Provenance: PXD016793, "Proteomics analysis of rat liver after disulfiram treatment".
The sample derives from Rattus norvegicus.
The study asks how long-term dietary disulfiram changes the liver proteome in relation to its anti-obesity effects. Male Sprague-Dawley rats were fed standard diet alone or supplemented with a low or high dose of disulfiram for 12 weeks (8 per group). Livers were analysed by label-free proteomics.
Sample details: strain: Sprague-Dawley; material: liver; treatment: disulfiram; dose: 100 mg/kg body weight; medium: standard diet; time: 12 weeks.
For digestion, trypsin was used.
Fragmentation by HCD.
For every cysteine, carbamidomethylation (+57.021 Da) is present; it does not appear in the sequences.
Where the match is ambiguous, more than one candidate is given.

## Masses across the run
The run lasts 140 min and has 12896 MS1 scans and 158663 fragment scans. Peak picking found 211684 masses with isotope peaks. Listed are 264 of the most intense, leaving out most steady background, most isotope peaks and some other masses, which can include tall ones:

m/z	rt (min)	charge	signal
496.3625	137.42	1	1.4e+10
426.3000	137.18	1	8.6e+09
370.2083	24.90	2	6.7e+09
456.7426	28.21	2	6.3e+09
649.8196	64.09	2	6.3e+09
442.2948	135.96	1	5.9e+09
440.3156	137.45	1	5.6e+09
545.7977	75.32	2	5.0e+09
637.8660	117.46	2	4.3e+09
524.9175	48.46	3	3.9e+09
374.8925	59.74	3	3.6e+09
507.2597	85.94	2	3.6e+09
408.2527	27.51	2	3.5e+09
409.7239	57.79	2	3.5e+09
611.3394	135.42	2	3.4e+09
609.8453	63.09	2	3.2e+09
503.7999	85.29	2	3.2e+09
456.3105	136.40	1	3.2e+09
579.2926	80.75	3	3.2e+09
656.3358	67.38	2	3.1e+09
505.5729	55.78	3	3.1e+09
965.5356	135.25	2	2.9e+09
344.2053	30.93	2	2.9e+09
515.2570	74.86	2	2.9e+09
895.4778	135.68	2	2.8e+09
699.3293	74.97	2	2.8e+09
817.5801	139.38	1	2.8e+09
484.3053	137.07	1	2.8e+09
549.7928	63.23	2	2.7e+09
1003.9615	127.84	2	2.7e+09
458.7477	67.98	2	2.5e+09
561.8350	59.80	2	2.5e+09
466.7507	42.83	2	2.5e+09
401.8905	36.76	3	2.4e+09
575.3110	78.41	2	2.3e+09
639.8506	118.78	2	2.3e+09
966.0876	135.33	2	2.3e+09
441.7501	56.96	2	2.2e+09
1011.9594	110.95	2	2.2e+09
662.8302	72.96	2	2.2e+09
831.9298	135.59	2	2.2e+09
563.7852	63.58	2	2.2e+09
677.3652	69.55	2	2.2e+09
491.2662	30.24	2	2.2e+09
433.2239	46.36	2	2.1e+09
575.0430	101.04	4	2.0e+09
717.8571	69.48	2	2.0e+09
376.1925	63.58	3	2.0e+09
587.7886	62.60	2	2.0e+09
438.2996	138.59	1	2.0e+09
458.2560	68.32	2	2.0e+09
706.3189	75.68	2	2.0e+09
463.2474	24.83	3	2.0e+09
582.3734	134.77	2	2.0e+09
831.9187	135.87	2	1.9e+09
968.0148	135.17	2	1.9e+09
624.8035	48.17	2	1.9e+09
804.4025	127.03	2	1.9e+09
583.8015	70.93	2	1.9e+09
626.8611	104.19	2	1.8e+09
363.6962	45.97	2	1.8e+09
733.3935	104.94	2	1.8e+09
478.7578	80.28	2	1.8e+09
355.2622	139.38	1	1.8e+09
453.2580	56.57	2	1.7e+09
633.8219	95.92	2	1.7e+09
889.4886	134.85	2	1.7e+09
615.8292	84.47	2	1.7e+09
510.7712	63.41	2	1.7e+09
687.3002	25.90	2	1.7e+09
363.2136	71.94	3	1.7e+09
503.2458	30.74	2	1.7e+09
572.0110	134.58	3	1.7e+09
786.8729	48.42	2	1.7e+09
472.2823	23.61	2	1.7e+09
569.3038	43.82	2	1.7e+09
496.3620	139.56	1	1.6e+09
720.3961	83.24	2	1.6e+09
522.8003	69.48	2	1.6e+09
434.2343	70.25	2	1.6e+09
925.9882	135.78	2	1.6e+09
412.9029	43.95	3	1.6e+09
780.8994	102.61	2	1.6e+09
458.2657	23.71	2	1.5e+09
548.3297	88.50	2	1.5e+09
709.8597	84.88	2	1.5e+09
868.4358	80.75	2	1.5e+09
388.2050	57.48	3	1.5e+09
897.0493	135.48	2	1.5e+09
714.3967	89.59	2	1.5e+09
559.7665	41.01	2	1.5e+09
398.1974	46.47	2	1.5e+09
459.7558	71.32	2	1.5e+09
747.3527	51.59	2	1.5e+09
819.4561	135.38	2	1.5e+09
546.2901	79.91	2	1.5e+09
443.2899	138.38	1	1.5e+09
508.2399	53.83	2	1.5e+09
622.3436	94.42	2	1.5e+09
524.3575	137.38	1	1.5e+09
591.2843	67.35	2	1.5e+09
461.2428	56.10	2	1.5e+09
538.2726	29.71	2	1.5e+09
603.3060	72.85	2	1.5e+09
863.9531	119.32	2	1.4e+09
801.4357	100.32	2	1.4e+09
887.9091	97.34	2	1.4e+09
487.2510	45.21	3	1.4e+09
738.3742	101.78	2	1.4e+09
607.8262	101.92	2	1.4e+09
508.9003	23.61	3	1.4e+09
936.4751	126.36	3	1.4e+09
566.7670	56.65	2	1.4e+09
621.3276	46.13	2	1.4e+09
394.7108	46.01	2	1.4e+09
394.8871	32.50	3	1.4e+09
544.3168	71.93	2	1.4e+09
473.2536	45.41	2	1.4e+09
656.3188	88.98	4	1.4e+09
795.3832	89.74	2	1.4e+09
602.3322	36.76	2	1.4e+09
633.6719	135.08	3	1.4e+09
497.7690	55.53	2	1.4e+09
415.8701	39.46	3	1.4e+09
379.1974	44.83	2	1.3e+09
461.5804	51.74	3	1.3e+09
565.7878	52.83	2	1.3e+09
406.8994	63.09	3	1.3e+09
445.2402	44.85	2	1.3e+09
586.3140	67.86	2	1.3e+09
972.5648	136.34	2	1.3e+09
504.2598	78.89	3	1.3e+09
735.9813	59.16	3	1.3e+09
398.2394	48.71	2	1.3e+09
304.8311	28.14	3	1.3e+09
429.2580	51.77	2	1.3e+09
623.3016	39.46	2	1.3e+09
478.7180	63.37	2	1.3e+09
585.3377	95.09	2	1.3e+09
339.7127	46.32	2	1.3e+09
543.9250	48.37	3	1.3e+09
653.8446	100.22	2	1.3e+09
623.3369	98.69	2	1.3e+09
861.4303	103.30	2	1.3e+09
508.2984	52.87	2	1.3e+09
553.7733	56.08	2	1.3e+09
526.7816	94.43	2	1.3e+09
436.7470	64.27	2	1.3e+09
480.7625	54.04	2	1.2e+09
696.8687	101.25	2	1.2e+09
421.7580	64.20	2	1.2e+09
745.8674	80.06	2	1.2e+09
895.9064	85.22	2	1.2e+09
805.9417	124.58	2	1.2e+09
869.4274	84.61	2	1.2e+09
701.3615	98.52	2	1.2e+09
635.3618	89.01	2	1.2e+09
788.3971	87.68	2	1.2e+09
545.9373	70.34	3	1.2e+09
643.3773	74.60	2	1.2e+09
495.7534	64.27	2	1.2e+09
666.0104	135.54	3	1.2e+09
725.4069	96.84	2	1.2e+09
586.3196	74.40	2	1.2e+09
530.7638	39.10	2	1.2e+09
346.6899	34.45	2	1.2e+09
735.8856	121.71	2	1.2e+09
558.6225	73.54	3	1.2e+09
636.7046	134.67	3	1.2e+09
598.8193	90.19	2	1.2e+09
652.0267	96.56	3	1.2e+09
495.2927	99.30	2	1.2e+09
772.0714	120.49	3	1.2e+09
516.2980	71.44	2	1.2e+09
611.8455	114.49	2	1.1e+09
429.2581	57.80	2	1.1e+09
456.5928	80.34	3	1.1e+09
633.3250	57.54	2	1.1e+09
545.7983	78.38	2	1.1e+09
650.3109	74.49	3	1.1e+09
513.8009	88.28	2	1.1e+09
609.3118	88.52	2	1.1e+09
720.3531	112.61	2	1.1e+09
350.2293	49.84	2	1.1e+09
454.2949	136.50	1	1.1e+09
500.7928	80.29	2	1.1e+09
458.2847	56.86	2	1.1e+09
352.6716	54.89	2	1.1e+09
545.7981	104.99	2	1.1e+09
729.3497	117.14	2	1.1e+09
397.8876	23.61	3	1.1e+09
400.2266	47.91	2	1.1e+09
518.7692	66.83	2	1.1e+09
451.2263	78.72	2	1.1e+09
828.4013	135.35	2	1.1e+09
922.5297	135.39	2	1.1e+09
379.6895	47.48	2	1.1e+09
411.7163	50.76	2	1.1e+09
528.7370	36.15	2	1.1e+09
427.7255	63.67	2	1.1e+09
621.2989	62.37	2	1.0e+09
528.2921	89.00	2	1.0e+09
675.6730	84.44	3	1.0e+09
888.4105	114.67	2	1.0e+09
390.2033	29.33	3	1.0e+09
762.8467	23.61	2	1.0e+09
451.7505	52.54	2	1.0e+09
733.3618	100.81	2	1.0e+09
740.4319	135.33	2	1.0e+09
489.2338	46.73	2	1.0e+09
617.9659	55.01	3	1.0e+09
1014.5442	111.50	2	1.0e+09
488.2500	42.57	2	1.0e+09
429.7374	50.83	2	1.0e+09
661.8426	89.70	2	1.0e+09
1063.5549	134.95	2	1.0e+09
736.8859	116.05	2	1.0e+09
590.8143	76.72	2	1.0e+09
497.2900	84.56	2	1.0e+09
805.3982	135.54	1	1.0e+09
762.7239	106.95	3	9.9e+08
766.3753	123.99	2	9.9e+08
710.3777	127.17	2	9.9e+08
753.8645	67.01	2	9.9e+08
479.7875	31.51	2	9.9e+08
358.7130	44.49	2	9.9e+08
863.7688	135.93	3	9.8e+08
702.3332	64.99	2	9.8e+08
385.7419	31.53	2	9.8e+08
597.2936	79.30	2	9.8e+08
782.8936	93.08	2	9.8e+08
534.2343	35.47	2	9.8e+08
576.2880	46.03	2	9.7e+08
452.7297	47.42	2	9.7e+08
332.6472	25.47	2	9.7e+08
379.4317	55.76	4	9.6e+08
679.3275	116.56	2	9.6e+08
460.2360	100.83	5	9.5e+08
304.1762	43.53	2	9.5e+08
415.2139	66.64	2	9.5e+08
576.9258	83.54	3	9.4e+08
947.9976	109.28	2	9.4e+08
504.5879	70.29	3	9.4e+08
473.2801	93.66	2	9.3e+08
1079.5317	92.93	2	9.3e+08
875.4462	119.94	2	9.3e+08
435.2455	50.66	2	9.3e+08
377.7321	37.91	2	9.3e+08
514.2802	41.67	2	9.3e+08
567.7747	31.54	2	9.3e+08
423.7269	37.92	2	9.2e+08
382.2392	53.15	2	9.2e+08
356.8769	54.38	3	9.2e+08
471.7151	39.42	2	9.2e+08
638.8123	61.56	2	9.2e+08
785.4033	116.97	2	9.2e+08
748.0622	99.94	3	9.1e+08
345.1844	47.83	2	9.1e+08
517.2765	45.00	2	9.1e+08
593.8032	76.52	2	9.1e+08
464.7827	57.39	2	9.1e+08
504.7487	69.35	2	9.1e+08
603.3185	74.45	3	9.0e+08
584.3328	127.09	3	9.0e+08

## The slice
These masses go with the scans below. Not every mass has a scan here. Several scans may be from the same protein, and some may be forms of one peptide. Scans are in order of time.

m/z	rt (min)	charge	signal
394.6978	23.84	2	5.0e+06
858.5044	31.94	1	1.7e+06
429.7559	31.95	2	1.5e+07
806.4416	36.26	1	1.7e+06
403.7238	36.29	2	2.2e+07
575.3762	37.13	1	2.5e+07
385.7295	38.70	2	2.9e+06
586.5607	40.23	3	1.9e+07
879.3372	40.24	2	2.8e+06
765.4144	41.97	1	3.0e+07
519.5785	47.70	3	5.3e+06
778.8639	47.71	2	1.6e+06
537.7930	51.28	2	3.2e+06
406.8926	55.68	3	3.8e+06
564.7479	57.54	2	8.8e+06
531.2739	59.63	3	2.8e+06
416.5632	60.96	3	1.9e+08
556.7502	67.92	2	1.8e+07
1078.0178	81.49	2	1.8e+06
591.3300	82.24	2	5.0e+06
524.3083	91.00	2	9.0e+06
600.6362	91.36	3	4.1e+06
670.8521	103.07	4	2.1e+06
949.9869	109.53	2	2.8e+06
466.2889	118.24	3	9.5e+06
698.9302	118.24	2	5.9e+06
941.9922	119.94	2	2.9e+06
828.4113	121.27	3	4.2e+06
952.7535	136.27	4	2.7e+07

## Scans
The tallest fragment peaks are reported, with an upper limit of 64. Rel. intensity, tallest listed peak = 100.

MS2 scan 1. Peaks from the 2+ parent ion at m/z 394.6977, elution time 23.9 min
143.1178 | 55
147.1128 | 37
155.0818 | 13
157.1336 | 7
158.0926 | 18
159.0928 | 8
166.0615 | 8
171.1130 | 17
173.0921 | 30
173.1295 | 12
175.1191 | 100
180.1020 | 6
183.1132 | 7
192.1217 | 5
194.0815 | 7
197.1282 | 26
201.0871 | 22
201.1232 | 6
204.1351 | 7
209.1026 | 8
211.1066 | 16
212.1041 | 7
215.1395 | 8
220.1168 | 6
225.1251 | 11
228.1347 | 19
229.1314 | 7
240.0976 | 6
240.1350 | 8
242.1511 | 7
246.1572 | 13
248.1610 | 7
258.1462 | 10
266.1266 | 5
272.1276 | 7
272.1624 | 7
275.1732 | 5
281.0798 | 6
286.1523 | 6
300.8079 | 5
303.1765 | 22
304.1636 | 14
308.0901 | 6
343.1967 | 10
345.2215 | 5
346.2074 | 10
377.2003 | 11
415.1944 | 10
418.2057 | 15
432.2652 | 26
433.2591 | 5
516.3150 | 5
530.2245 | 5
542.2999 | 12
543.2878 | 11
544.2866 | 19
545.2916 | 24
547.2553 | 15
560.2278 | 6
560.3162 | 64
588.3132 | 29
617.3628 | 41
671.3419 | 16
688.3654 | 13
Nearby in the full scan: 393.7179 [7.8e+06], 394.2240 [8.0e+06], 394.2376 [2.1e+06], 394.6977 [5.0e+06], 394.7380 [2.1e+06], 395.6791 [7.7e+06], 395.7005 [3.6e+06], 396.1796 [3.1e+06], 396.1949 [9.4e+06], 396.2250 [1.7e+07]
Ion assignments: 158.0926: y1-NH3, 173.0921: a2, 175.1191: y1, 201.0871: b2, 229.1314: y2-NH3, 246.1572: y2, 272.1276: b3, 286.1523: y3-NH3, 303.1765: y3, 418.2057: y4, 588.3132: y6
Peptide: AEAVDGAR, 0.99

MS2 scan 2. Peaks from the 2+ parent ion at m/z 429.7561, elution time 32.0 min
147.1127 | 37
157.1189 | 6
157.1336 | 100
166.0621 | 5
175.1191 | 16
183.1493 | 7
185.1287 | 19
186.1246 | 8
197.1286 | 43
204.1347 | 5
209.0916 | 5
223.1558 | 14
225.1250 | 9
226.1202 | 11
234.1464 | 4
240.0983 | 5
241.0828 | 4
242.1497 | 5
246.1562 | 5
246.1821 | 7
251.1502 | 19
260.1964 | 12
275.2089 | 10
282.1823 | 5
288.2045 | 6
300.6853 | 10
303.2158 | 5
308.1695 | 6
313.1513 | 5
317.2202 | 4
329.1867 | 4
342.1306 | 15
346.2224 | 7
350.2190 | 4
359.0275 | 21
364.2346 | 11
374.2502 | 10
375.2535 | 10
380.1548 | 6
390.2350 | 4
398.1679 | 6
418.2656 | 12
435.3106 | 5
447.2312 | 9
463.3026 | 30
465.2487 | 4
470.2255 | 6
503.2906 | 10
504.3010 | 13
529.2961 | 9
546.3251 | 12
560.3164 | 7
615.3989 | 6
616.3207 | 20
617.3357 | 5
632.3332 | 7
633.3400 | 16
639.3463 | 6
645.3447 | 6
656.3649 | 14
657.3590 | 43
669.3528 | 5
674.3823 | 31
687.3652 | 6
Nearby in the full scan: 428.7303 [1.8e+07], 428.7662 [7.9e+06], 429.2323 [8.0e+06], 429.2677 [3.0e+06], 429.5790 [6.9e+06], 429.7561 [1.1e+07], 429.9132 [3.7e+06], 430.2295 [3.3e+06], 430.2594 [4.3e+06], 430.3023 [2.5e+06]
Ion assignments: 147.1127: y1, 157.1336: a2, 185.1287: b2, 260.1964: y2, 418.2656: y4, 529.2961: y5-NH3, 546.3251: y5, 657.3590: y6-NH3, 674.3823: y6
Peptide: AIQQGTIK, 0.99

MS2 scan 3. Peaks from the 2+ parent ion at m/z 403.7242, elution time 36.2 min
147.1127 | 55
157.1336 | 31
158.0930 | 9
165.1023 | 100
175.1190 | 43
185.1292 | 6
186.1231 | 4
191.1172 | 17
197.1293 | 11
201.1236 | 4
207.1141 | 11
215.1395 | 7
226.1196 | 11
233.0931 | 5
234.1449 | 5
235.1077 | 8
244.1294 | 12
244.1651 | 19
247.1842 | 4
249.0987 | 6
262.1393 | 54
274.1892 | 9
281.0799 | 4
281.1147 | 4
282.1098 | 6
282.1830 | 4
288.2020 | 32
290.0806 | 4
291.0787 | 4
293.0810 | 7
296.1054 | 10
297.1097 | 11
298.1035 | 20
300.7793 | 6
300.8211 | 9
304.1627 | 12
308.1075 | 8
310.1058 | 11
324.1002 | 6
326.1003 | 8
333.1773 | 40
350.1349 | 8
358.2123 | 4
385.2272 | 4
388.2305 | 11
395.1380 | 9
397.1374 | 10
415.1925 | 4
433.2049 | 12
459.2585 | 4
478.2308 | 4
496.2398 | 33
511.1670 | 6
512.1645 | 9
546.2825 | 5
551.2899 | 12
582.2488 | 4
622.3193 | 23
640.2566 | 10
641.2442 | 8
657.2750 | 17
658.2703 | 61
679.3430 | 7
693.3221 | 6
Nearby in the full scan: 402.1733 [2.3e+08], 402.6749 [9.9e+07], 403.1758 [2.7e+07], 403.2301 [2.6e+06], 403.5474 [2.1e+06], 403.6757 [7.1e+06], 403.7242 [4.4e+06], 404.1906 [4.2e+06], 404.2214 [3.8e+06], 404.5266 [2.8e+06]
Ion assignments: 147.1127: y1, 157.1336: a2, 185.1292: b2, 244.1651: y2, 358.2123: y3, 459.2585: y4, 622.3193: y5
Peptide: ALYTNPK, 0.95

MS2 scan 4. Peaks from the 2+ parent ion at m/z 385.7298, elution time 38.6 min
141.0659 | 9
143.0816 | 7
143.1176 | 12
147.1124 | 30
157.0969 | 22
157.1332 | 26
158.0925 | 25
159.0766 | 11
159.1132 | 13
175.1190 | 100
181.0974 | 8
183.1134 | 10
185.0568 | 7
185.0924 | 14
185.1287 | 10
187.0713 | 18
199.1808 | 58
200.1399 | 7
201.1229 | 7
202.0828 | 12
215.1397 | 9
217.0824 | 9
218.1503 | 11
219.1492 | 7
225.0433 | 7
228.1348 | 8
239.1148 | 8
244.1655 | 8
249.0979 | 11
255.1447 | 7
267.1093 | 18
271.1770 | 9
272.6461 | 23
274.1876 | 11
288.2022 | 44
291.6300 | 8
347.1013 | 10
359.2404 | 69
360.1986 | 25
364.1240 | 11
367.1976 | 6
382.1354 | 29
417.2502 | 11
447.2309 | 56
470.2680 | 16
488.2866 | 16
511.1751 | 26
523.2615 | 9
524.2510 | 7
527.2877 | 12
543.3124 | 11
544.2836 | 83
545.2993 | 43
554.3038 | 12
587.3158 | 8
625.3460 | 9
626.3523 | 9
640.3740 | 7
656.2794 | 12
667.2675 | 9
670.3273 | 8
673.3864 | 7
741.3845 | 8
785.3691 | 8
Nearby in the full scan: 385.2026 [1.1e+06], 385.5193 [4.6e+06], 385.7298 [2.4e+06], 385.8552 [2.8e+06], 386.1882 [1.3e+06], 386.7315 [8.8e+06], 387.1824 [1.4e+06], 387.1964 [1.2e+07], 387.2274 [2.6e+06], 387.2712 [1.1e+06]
Ion assignments: none made
Peptide: no peptide assigned

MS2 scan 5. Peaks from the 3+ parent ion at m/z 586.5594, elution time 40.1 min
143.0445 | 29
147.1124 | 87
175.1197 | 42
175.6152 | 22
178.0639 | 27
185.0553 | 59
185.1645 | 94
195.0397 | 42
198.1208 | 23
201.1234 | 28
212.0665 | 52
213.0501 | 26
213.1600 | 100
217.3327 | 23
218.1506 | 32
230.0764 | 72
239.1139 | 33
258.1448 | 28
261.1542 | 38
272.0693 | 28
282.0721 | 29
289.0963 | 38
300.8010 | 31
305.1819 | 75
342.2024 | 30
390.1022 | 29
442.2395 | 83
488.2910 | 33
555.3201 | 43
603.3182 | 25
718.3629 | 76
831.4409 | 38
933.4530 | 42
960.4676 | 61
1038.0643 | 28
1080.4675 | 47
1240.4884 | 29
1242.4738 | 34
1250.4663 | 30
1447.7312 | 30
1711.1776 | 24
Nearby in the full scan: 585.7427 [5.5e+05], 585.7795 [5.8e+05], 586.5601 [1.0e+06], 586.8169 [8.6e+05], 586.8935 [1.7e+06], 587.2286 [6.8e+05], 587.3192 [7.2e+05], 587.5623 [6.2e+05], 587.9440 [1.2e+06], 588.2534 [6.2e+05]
Ion assignments: 147.1124: y1, 201.1234: y2-NH3, 212.0665: b2-H2O, 213.0501: b2-NH3, 218.1506: y2, 230.0764: b2, 305.1819: y3, 390.1022: b3, 442.2395: y4, 555.3201: y5, 1080.4675: y9, 1240.4884: y10
Peptide: DNCQCSDCYLHSAK, 0.99

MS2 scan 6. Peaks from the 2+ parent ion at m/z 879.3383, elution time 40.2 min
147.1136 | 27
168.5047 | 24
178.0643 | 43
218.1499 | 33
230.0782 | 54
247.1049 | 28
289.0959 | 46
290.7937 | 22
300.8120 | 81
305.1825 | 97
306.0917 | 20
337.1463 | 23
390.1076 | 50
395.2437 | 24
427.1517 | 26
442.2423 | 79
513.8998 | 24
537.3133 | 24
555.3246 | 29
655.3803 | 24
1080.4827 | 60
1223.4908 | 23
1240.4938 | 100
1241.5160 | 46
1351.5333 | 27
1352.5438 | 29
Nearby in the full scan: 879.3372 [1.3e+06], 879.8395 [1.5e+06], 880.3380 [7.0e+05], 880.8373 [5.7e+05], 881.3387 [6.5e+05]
Same neutral mass as scan 5, at another charge and at about the same time. Recurring here: scan 5's b3, y1, y2, y3, y4, y5, y9 and y10.
Ion assignments: 147.1136: y1, 218.1499: y2, 230.0782: b2, 289.0959: internal-CQ, 305.1825: y3, 390.1076: b3, 442.2423: y4, 537.3133: y5-H2O, 555.3246: y5, 1080.4827: y9, 1223.4908: y10-NH3, 1240.4938: y10, 1351.5333: y11-NH3, 1352.5438: y11-NH3 isotope
Peptide: DNCQCSDCYLHSAK, 0.99

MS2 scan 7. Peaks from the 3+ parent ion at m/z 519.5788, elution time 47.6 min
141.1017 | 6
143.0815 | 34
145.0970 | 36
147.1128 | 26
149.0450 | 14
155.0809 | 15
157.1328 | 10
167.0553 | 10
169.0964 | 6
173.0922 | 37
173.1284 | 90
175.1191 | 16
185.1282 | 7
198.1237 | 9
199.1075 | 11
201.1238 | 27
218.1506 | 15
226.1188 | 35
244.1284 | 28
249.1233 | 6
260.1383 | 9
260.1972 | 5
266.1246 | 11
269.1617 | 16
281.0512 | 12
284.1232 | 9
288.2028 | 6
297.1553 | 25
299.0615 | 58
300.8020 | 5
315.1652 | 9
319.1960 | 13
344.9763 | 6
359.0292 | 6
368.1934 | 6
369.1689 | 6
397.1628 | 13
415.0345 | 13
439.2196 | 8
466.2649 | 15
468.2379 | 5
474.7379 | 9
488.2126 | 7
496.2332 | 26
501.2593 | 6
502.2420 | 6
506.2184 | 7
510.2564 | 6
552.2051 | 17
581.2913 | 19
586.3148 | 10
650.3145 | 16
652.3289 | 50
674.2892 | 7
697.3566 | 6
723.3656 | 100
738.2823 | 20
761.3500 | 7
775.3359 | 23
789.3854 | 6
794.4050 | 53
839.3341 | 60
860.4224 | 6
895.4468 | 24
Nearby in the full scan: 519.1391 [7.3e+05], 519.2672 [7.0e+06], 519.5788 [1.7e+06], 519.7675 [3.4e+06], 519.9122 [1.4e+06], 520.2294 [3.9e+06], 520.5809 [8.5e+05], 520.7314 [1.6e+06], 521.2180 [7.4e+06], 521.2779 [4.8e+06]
Ion assignments: 147.1128: y1, 260.1972: y2, 266.1246: b3, 297.1553: y5(2+), 369.1689: a4, 397.1628: b4, 468.2379: a5, 496.2332: b5, 586.3148: y6-CH4SO, 650.3145: y6
Peptide: AGHMVPADQGDM[Oxidation]ALK, 0.90
Looks chimeric with: AATAAADFTAK/2 at m/z 519.27, with 143.0815: b2, 218.1506: y2, 244.1284: b3, 315.1652: b4, 319.1960: y3, 466.2649: y4, 581.2913: y5, 652.3289: y6, 723.3656: y7, 794.4050: y8, 895.4468: y9

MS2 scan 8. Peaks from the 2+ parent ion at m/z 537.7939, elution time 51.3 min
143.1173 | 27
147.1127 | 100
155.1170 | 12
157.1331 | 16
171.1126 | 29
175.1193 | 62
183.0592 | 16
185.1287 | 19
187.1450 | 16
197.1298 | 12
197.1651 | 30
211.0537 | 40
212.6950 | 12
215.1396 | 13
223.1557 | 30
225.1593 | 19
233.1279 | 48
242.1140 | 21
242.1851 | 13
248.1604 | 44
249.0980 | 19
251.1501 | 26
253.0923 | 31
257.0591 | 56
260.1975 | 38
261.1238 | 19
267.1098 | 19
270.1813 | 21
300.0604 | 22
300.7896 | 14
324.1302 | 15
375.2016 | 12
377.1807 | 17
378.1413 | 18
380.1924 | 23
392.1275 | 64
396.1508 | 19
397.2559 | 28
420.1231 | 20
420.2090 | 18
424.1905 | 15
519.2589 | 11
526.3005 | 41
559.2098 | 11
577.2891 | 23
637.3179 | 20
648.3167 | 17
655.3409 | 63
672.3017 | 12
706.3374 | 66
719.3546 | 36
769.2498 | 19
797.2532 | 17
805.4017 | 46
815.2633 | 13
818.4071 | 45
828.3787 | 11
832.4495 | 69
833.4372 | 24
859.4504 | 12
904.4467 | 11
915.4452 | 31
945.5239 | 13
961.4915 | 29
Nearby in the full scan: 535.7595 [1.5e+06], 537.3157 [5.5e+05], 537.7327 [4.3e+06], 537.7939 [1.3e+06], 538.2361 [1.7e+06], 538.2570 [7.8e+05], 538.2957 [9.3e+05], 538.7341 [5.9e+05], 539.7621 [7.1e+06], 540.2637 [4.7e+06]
Ion assignments: 143.1173: a2, 171.1126: b2, 175.1193: y1, 242.1851: a3, 270.1813: b3, 375.2016: y3, 577.2891: y5, 706.3374: y6, 805.4017: y7, 961.4915: y9
Peptide: IGVVETTAER, 0.99

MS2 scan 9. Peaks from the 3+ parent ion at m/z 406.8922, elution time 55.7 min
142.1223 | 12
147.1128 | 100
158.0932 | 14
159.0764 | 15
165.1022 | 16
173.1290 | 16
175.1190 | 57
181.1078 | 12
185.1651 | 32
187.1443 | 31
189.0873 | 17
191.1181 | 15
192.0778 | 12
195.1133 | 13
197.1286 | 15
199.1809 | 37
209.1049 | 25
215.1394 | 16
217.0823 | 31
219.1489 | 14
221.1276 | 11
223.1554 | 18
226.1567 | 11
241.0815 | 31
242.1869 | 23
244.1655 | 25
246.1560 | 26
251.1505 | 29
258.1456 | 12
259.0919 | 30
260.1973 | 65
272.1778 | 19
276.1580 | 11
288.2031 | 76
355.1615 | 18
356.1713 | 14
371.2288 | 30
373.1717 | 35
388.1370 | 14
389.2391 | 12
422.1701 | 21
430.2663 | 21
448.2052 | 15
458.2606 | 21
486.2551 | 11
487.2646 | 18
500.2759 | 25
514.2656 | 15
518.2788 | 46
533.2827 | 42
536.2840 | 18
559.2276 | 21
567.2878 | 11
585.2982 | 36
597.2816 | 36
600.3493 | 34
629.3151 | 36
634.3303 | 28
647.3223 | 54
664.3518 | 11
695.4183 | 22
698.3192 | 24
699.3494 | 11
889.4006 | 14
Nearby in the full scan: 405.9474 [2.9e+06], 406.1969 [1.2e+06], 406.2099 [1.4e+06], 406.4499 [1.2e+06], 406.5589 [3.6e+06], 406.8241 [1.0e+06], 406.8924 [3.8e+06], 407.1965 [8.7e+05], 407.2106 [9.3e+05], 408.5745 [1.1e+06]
Ion assignments: 147.1128: y1, 242.1869: b2, 260.1973: y2, 371.2288: y3-H2O, 388.1370: internal-EEE, 389.2391: y3, 430.2663: a4, 458.2606: b4, 500.2759: y4-H2O, 518.2788: y4, 536.2840: b9(2+), 629.3151: y5-H2O, 647.3223: y5
Peptide: IKSEIEEELK via the M+1 peak, 0.99

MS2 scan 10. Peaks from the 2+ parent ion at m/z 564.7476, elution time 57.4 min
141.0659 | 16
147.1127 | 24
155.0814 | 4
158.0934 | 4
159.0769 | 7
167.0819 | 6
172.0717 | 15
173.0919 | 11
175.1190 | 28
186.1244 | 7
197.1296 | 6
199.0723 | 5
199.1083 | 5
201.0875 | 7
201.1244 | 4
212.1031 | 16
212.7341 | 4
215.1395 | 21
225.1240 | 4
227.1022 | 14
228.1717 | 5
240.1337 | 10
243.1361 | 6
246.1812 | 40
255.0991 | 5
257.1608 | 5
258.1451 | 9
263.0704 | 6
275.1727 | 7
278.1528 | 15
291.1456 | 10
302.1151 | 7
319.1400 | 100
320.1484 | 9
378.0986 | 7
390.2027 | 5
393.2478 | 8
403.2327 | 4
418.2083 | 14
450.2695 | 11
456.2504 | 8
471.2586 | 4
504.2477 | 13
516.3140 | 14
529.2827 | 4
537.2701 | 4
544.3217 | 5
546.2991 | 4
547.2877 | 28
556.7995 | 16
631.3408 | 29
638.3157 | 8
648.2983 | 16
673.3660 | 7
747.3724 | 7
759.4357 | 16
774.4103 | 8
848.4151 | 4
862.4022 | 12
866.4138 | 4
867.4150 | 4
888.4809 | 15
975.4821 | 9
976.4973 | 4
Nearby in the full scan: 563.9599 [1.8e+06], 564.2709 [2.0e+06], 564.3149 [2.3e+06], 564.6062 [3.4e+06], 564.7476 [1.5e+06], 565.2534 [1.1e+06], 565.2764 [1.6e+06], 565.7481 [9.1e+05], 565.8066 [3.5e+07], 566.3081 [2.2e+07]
Ion assignments: 147.1127: y1, 199.0723: b2-CH4SO, 257.1608: y2-H2O, 258.1451: y2-NH3, 263.0704: b2, 275.1727: y2, 378.0986: b3, 390.2027: y3, 537.2701: y4, 638.3157: y5, 848.4151: y7-H2O
Peptide: M[Oxidation]DDLTFDQK, 0.90
Looks chimeric with: GTAEDGGKLDVGSPEMK/3 at m/z 564.27, with 159.0769: b2, 278.1528: y2, 504.2477: y4, 747.3724: y7, 862.4022: y8, 975.4821: y9

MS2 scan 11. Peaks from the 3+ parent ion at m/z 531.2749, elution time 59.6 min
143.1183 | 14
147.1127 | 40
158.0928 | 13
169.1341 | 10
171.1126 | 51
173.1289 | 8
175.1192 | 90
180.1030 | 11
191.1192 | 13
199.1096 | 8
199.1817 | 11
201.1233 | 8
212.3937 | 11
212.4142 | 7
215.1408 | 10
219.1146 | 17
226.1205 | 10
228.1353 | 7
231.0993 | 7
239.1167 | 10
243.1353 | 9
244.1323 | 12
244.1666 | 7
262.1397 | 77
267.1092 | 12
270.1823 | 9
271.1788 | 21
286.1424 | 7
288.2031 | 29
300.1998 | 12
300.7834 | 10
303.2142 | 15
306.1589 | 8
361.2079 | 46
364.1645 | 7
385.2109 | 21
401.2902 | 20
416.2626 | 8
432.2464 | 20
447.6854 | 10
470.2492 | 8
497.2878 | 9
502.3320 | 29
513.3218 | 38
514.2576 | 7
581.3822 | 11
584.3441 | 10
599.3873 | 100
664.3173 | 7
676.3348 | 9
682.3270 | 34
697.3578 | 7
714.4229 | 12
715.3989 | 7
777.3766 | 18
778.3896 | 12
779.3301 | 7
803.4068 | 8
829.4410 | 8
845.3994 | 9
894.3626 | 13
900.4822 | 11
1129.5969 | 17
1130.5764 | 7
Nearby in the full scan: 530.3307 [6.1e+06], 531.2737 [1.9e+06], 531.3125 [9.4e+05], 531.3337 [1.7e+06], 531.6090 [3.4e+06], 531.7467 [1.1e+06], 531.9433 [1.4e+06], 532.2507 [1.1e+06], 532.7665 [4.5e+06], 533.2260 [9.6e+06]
Ion assignments: 158.0928: y1-NH3, 169.1341: a2, 175.1192: y1, 271.1788: y2-NH3, 288.2031: y2, 300.1998: y5(2+), 364.1645: internal-PEH, 401.2902: y3, 502.3320: y4, 581.3822: y5-H2O, 599.3873: y5, 714.4229: y6, 829.4410: y7, 900.4822: y8, 1129.5969: y10
Peptide: VPEHTQADDPTLLR, 0.99

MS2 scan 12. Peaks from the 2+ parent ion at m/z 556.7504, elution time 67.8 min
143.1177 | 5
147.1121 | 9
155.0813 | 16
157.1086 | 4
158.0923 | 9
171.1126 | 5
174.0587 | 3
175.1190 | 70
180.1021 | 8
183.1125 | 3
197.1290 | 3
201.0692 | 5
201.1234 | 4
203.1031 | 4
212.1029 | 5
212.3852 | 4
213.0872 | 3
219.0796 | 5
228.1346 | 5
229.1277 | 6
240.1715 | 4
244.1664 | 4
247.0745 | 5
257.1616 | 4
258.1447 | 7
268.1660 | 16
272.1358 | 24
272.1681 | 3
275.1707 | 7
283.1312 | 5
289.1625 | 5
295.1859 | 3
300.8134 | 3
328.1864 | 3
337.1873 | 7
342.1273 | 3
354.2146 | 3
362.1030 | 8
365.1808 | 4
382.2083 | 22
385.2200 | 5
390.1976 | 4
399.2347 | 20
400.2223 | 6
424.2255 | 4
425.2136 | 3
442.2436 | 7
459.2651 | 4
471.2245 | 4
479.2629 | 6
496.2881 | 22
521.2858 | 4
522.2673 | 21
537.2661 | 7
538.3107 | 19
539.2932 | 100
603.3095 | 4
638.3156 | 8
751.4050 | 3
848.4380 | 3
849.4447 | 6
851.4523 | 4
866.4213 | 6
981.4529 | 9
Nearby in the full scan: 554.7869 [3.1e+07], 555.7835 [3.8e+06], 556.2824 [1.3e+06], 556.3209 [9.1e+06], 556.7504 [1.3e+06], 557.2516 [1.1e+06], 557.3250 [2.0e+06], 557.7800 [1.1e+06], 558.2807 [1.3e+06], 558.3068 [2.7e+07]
Against scan 10, this peptide measures about 15.99 Da lighter. Recurring here: that scan's y1, y2, y3, y4 and y5. Moved by the same mass: that scan's b2 to 247.0745, b3 to 362.1030.
Ion assignments: 147.1121: y1, 219.0796: a2, 247.0745: b2, 257.1616: y2-H2O, 258.1447: y2-NH3, 275.1707: y2, 362.1030: b3, 390.1976: y3, 537.2661: y4, 638.3156: y5, 751.4050: y6, 866.4213: y7, 981.4529: y8
Peptide: MDDLTFDQK, 0.90

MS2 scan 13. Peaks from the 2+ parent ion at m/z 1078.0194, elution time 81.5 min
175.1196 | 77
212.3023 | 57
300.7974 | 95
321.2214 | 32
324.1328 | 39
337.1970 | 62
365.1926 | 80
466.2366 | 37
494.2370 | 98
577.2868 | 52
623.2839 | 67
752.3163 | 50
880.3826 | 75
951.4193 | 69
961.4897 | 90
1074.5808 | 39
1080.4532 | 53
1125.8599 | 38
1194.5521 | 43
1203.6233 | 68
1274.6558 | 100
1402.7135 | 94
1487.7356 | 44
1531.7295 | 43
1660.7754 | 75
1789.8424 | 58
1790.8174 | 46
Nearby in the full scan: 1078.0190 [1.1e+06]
Ion assignments: 175.1196: y1, 337.1970: a4, 365.1926: b4, 466.2366: a5, 494.2370: b5, 577.2868: y5, 623.2839: b6, 752.3163: b7, 880.3826: b9, 951.4193: b10, 961.4897: y9, 1074.5808: y10, 1080.4532: b11, 1203.6233: y11, 1274.6558: y12, 1402.7135: y14, 1531.7295: y15, 1660.7754: y16, 1789.8424: y17
Peptide: GIGHEEEGAAEIGVVETTAER via the M+1 peak, 0.99

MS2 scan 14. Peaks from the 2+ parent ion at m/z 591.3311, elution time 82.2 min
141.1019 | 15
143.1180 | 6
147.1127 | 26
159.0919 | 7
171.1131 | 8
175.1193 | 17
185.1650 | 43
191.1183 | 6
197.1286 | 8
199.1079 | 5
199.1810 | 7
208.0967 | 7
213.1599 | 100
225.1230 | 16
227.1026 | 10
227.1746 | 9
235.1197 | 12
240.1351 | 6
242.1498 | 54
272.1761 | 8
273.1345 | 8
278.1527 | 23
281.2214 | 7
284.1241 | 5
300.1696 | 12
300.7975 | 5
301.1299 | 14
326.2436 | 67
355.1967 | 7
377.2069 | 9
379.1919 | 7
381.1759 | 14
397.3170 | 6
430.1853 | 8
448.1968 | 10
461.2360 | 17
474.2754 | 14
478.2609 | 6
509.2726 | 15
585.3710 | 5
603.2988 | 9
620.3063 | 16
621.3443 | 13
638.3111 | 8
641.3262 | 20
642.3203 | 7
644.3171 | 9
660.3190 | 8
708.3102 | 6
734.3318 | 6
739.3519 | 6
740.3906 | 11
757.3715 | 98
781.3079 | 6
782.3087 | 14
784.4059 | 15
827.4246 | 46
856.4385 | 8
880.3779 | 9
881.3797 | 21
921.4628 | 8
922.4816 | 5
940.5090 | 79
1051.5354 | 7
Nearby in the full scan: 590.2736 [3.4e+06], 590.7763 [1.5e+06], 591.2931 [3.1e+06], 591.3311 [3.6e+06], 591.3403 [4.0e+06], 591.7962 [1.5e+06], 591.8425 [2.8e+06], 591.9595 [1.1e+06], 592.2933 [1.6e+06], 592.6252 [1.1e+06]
Ion assignments: 175.1193: y1, 225.1230: b2-NH3, 242.1498: b2, 461.2360: y4-NH3, 478.2609: y4, 641.3262: y5, 740.3906: y6, 827.4246: y7, 940.5090: y8, 1051.5354: y9-NH3
Peptide: LQLSVYTTTR, 0.99
Looks chimeric with: VLLVPGPEKET/2 at m/z 591.34, with 213.1599: b2, 326.2436: b3, 603.2988: y5, 660.3190: y6, 757.3715: y7, 856.4385: y8

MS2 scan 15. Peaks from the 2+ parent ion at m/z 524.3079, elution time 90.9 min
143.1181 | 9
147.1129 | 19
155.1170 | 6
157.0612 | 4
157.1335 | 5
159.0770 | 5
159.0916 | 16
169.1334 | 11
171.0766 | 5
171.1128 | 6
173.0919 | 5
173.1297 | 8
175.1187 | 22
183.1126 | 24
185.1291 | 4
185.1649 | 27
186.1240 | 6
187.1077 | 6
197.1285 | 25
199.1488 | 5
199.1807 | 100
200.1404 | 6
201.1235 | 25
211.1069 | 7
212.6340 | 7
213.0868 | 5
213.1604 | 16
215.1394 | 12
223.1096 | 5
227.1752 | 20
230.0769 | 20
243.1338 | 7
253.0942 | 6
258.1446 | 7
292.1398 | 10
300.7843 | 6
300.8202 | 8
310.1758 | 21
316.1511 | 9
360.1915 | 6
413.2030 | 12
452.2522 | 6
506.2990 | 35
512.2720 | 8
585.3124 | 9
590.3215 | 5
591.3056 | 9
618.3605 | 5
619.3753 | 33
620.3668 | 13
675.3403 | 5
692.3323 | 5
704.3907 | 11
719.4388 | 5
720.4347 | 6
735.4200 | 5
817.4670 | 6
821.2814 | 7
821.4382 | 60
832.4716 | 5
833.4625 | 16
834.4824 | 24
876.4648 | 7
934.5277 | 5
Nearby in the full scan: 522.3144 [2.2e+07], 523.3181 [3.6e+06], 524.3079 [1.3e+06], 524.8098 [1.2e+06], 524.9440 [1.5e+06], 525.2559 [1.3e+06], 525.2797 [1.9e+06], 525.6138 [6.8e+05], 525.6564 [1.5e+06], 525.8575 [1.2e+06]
Ion assignments: 147.1129: y1, 199.1807: a2, 227.1752: b2, 310.1758: y2, 316.1511: internal-ISD, 360.1915: internal-PVY, 413.2030: internal-SDLP, 506.2990: y4, 619.3753: y5, 720.4347: b7-H2O, 821.4382: y7, 934.5277: y8
Peptide: LISDLPVYK, 0.99

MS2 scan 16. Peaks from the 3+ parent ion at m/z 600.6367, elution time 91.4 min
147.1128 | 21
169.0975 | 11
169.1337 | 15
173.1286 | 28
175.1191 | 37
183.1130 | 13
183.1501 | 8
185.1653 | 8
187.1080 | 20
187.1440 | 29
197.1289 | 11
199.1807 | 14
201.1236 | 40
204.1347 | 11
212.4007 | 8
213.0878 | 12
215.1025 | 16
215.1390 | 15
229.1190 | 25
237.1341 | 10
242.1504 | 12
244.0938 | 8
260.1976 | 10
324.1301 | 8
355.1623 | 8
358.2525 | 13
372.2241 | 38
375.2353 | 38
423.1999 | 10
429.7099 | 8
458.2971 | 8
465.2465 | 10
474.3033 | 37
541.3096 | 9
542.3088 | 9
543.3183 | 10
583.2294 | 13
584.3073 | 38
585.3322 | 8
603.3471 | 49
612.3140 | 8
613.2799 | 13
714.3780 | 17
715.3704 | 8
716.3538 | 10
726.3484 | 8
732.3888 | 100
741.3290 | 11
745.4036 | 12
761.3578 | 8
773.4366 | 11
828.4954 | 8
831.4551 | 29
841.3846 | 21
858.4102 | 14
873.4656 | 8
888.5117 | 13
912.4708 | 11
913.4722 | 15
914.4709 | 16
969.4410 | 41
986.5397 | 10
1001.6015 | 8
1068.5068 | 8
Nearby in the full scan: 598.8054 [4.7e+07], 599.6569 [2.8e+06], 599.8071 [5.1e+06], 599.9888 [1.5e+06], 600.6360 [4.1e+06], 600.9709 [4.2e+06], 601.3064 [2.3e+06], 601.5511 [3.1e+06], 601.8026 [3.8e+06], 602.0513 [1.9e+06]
Ion assignments: 169.0975: internal-VS-H2O, 175.1191: y1, 187.1080: internal-VS, 201.1236: a2, 229.1190: b2, 237.1341: internal-VH, 244.0938: internal-DQ, 375.2353: y3, 465.2465: b4, 474.3033: y4, 585.3322: y5-H2O, 603.3471: y5, 612.3140: b5, 714.3780: y6-H2O, 732.3888: y6, 831.4551: y7, 841.3846: b7, 969.4410: b8, 1068.5068: b9
Peptide: VEVHFNDQVEEVSIR, 0.99

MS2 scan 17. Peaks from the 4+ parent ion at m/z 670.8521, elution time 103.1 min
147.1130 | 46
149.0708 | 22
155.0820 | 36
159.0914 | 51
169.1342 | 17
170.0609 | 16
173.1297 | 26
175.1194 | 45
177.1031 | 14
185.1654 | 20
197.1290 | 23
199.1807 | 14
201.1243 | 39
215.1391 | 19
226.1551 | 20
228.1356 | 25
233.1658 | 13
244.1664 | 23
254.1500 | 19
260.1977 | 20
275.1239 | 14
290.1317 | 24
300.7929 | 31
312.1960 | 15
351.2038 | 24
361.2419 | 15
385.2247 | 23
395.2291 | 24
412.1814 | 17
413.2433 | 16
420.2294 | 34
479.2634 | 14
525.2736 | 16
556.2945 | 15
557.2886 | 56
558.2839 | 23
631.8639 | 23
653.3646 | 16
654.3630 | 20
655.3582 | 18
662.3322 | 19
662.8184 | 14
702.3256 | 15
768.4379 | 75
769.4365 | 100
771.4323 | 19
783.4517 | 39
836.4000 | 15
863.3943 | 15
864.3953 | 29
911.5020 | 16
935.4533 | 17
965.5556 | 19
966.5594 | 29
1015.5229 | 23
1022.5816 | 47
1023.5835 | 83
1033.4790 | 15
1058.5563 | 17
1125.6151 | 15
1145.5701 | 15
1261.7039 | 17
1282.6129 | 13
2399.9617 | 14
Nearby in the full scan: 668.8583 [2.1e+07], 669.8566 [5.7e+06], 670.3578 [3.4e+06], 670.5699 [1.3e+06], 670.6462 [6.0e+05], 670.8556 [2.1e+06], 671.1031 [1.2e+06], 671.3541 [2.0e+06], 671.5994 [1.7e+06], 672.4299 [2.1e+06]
Ion assignments: 147.1130: y1, 173.1297: a2, 201.1243: b2, 254.1500: internal-PGV, 260.1977: y2, 351.2038: internal-PPGV, 420.2294: y3, 479.2634: internal-PPGVQ, 557.2886: y4, 783.4517: y6, 836.4000: a7, 864.3953: b7, 911.5020: y7, 1145.5701: b10, 1261.7039: y11, 1282.6129: b11
Peptide: LSFHTDYPALHHPPGVQLLHCIK, 0.99

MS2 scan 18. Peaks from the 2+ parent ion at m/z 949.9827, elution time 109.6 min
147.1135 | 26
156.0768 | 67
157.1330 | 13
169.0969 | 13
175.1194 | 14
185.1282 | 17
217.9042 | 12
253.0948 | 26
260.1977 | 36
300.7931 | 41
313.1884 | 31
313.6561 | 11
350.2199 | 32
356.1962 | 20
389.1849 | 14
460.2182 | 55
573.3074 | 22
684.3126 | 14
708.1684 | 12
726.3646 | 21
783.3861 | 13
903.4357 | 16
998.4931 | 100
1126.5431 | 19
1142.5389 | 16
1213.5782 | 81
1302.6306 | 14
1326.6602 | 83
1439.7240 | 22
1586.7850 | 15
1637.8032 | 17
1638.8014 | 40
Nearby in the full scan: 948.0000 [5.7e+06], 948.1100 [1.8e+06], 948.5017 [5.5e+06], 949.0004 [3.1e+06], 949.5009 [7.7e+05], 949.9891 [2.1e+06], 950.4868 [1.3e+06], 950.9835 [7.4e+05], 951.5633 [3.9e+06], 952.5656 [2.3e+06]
Ion assignments: 157.1330: a2, 175.1194: y1, 185.1282: b2, 313.1884: b3, 389.1849: internal-LQM[Oxidation], 460.2182: b4, 573.3074: b5, 998.4931: y8, 1126.5431: y9, 1213.5782: y10, 1326.6602: y11, 1586.7850: y13
Peptide: ALQM[Oxidation]ILSQPVTYEAYR, 0.90

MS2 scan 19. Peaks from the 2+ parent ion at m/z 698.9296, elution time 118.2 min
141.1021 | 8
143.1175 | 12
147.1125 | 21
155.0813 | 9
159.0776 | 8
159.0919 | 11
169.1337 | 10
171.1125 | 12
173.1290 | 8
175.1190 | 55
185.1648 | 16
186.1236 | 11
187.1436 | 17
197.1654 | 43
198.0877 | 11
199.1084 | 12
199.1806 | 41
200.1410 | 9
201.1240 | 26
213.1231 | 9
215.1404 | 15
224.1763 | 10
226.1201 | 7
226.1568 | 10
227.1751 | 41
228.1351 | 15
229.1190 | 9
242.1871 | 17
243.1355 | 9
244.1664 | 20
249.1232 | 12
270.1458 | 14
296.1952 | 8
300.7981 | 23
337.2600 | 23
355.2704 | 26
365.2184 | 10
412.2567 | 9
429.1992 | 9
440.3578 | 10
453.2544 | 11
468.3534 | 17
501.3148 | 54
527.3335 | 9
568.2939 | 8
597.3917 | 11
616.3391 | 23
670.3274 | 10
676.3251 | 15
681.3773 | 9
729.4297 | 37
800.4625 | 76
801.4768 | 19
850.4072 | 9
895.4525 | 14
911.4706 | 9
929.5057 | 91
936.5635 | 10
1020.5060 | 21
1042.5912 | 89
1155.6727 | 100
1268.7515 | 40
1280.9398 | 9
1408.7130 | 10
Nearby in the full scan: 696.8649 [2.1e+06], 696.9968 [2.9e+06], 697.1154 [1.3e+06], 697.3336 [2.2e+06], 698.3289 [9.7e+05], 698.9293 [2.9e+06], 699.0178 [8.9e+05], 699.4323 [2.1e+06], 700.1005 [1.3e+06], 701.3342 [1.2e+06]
Ion assignments: 175.1190: y1, 199.1806: internal-LL-CO, 200.1410: internal-NI-CO, 201.1240: internal-LD-CO, 215.1404: internal-LE-CO, 224.1763: b2-H2O, 227.1751: internal-LL, 228.1351: internal-NI, 229.1190: internal-LD, 242.1871: b2, 243.1355: internal-LE, 337.2600: b3-H2O, 355.2704: b3, 365.2184: y6(2+), 429.1992: internal-EALD, 440.3578: a4, 468.3534: b4, 501.3148: y4, 597.3917: b5, 616.3391: y5, 729.4297: y6, 800.4625: y7, 929.5057: y8, 1042.5912: y9, 1155.6727: y10, 1268.7515: y11
Peptide: KLLLEALDVNIR, 0.99

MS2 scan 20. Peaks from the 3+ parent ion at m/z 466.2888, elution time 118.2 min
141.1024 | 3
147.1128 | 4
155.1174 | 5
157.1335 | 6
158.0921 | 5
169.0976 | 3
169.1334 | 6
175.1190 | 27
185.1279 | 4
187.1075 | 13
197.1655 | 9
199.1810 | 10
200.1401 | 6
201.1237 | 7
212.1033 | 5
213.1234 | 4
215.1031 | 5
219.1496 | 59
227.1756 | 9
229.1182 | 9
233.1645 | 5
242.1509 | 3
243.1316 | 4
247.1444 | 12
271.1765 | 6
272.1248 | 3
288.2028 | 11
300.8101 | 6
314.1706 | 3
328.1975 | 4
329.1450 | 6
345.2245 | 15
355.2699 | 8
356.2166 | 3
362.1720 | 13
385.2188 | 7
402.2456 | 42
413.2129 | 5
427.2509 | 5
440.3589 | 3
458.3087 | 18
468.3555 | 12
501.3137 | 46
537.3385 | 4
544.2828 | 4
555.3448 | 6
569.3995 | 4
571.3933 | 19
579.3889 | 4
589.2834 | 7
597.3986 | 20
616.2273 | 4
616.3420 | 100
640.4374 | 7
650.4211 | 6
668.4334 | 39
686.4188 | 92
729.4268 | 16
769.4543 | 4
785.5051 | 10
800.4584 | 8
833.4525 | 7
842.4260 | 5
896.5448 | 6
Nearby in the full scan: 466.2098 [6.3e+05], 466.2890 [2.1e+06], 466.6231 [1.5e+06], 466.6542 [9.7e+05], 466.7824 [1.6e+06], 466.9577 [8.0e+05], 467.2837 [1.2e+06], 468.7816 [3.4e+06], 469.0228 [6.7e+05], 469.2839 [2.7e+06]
The same neutral mass as scan 19, in a different charge state and at about the same time. Shared peaks include scan 19's b3, b4, b5, y1, y4, y5, y6 and y7.
Ion assignments: 157.1335: internal-AL-CO, 158.0921: y1-NH3, 169.1334: b3-H2O(2+), 175.1190: y1, 185.1279: internal-AL, 187.1075: internal-DV-CO, 199.1810: internal-LL-CO, 201.1237: internal-LD-CO, 215.1031: internal-DV, 227.1756: internal-LL, 229.1182: internal-LD, 243.1316: internal-LE, 271.1765: y2-NH3, 288.2028: y2, 314.1706: internal-LEA, 329.1450: internal-DVN, 355.2699: b3, 356.2166: internal-LLE, 385.2188: y3-NH3, 402.2456: y3, 440.3589: a4, 468.3555: b4, 501.3137: y4, 569.3995: a5, 579.3889: b5-H2O, 597.3986: b5, 616.3420: y5, 640.4374: a6, 650.4211: b6-H2O, 668.4334: b6, 729.4268: y6, 800.4584: y7, 896.5448: b8
Peptide: KLLLEALDVNIR, 0.99
Looks chimeric with: FVDILGLR/2 at m/z 466.78, with 247.1444: b2, 345.2245: y3, 362.1720: b3, 458.3087: y4, 571.3933: y5, 686.4188: y6

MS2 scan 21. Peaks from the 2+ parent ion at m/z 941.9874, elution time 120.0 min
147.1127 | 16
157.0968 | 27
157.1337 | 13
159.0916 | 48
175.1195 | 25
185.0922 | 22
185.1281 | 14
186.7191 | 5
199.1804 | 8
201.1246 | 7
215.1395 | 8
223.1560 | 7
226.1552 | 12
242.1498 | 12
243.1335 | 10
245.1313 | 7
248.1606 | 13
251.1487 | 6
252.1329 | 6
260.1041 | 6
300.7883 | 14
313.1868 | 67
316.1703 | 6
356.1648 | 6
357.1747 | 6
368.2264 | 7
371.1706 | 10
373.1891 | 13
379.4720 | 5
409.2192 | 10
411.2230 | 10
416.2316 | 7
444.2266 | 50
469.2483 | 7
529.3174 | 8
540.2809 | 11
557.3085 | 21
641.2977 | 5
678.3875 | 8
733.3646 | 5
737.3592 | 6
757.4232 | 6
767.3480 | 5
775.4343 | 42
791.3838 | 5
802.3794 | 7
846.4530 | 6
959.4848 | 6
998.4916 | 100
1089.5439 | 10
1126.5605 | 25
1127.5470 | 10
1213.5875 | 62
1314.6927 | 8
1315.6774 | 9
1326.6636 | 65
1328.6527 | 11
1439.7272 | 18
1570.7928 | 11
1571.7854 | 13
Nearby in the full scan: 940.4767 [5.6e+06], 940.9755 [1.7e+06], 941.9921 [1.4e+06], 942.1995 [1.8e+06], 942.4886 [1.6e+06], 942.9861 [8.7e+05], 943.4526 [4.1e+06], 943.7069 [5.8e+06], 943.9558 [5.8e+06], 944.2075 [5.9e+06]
Compared with scan 18, this peptide measures about 15.99 Da lighter. Recurring here: scan 18's b2, b3, y1, y8, y9, y10 and y11. Shifted by that mass: scan 18's b4 to 444.2266, b5 to 557.3085, y13 to 1570.7928.
Ion assignments: 157.1337: a2, 175.1195: y1, 185.1281: b2, 201.1246: internal-LS, 242.1498: internal-LQ, 245.1313: internal-MI, 260.1041: internal-QM, 313.1868: b3, 373.1891: internal-LQM, 409.2192: y3, 416.2316: a4, 444.2266: b4, 529.3174: a5, 540.2809: b5-NH3, 557.3085: b5, 757.4232: b7, 802.3794: y6, 998.4916: y8, 1126.5605: y9, 1213.5875: y10, 1326.6636: y11, 1439.7272: y12, 1570.7928: y13, 1571.7854: y13 isotope
Peptide: ALQMILSQPVTYEAYR, 0.99

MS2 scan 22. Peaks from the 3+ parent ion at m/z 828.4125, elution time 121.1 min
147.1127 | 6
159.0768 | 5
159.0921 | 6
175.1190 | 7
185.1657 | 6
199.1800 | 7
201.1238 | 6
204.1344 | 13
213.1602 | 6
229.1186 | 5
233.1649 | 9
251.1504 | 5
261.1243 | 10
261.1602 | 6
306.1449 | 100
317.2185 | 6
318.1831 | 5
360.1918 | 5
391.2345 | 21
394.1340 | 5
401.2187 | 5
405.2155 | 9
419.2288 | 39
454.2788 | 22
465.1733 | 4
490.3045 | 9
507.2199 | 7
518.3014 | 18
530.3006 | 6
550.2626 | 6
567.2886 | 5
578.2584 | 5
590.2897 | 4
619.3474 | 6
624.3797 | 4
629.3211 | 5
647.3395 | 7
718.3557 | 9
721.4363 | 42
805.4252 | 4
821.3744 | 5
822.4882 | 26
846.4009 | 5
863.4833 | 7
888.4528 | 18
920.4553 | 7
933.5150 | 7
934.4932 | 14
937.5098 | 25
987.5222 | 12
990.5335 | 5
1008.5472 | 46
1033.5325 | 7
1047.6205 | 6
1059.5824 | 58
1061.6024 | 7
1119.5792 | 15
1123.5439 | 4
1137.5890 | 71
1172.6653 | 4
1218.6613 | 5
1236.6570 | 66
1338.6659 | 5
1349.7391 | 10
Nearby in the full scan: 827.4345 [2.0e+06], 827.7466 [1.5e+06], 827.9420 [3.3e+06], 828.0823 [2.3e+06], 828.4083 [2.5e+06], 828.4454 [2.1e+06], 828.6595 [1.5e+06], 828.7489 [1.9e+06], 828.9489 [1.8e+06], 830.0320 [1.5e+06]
Ion assignments: 147.1127: y1, 159.0921: imm(W), 391.2345: b3, 846.4009: y14(2+), 1123.5439: y9
Peptide: KVYITWPNGHYSEFEANWLK via the M+1 peak, 0.35

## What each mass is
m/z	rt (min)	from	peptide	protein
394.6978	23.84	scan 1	AEAVDGAR	Bbox1
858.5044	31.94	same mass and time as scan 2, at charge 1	AIQQGTIK	Scpep1
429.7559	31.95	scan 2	AIQQGTIK	Scpep1
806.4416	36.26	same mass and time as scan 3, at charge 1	ALYTNPK	Scpep1
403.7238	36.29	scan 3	ALYTNPK	Scpep1
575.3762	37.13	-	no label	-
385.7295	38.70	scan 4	no label	-
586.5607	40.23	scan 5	DNCQCSDCYLHSAK	Bbox1
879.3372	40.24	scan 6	DNCQCSDCYLHSAK	Bbox1
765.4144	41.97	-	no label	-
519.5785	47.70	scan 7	AGHMVPADQGDM[Oxidation]ALK	Scpep1
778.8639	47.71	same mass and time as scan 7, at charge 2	AGHMVPADQGDM[Oxidation]ALK	Scpep1
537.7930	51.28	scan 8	IGVVETTAER	Ifgga2l1
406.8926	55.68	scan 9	IKSEIEEELK via the M+1 peak	Bcl2l13
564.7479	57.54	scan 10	M[Oxidation]DDLTFDQK	Bbox1
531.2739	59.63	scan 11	VPEHTQADDPTLLR	Eif2b4
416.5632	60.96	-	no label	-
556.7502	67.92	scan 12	MDDLTFDQK	Bbox1
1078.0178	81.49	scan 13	GIGHEEEGAAEIGVVETTAER via the M+1 peak	Ifgga2l1
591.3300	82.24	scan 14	LQLSVYTTTR	Clptm1l
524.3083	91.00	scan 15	LISDLPVYK	Ifgga2l1
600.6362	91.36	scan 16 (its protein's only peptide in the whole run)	VEVHFNDQVEEVSIR	Tbcel (rests on one peptide)
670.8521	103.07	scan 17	LSFHTDYPALHHPPGVQLLHCIK	Bbox1
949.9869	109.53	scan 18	ALQM[Oxidation]ILSQPVTYEAYR	Bcl2l13
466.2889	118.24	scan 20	KLLLEALDVNIR	Bbox1
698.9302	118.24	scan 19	KLLLEALDVNIR	Bbox1
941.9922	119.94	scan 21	ALQMILSQPVTYEAYR	Bcl2l13
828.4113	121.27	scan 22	KVYITWPNGHYSEFEANWLK via the M+1 peak (only a guess)	Bbox1, if the peptide is right
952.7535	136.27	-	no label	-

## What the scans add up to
- Scans 1, 5, 6, 10, 12, 17, 19 and 20: 5 peptides of Gamma-butyrobetaine dioxygenase (Bbox1, Q9QZU7). These scans cover residues 8-15, 36-49, 52-72 and 199-221 of its 387 residues. Scan 22 may belong here too.
- Scans 2, 3 and 7: 3 peptides of Retinoid-inducible serine carboxypeptidase (Scpep1, Q920A6). These scans cover residues 183-190, 401-407 and 429-443 of its 452 residues.
- Scans 8, 13 and 15: 3 peptides of Interferon-gamma-inducible GTPase Ifgga3 protein (Ifgga2l1, Q5FVQ6). These scans cover residues 90-110 and 246-254 of its 417 residues.
- Scans 9, 18 and 21: 2 peptides of Bcl2-like 13 (Bcl2l13, A0A8I6ABQ2). These scans cover residues 59-68 and 122-137 of its 444 residues.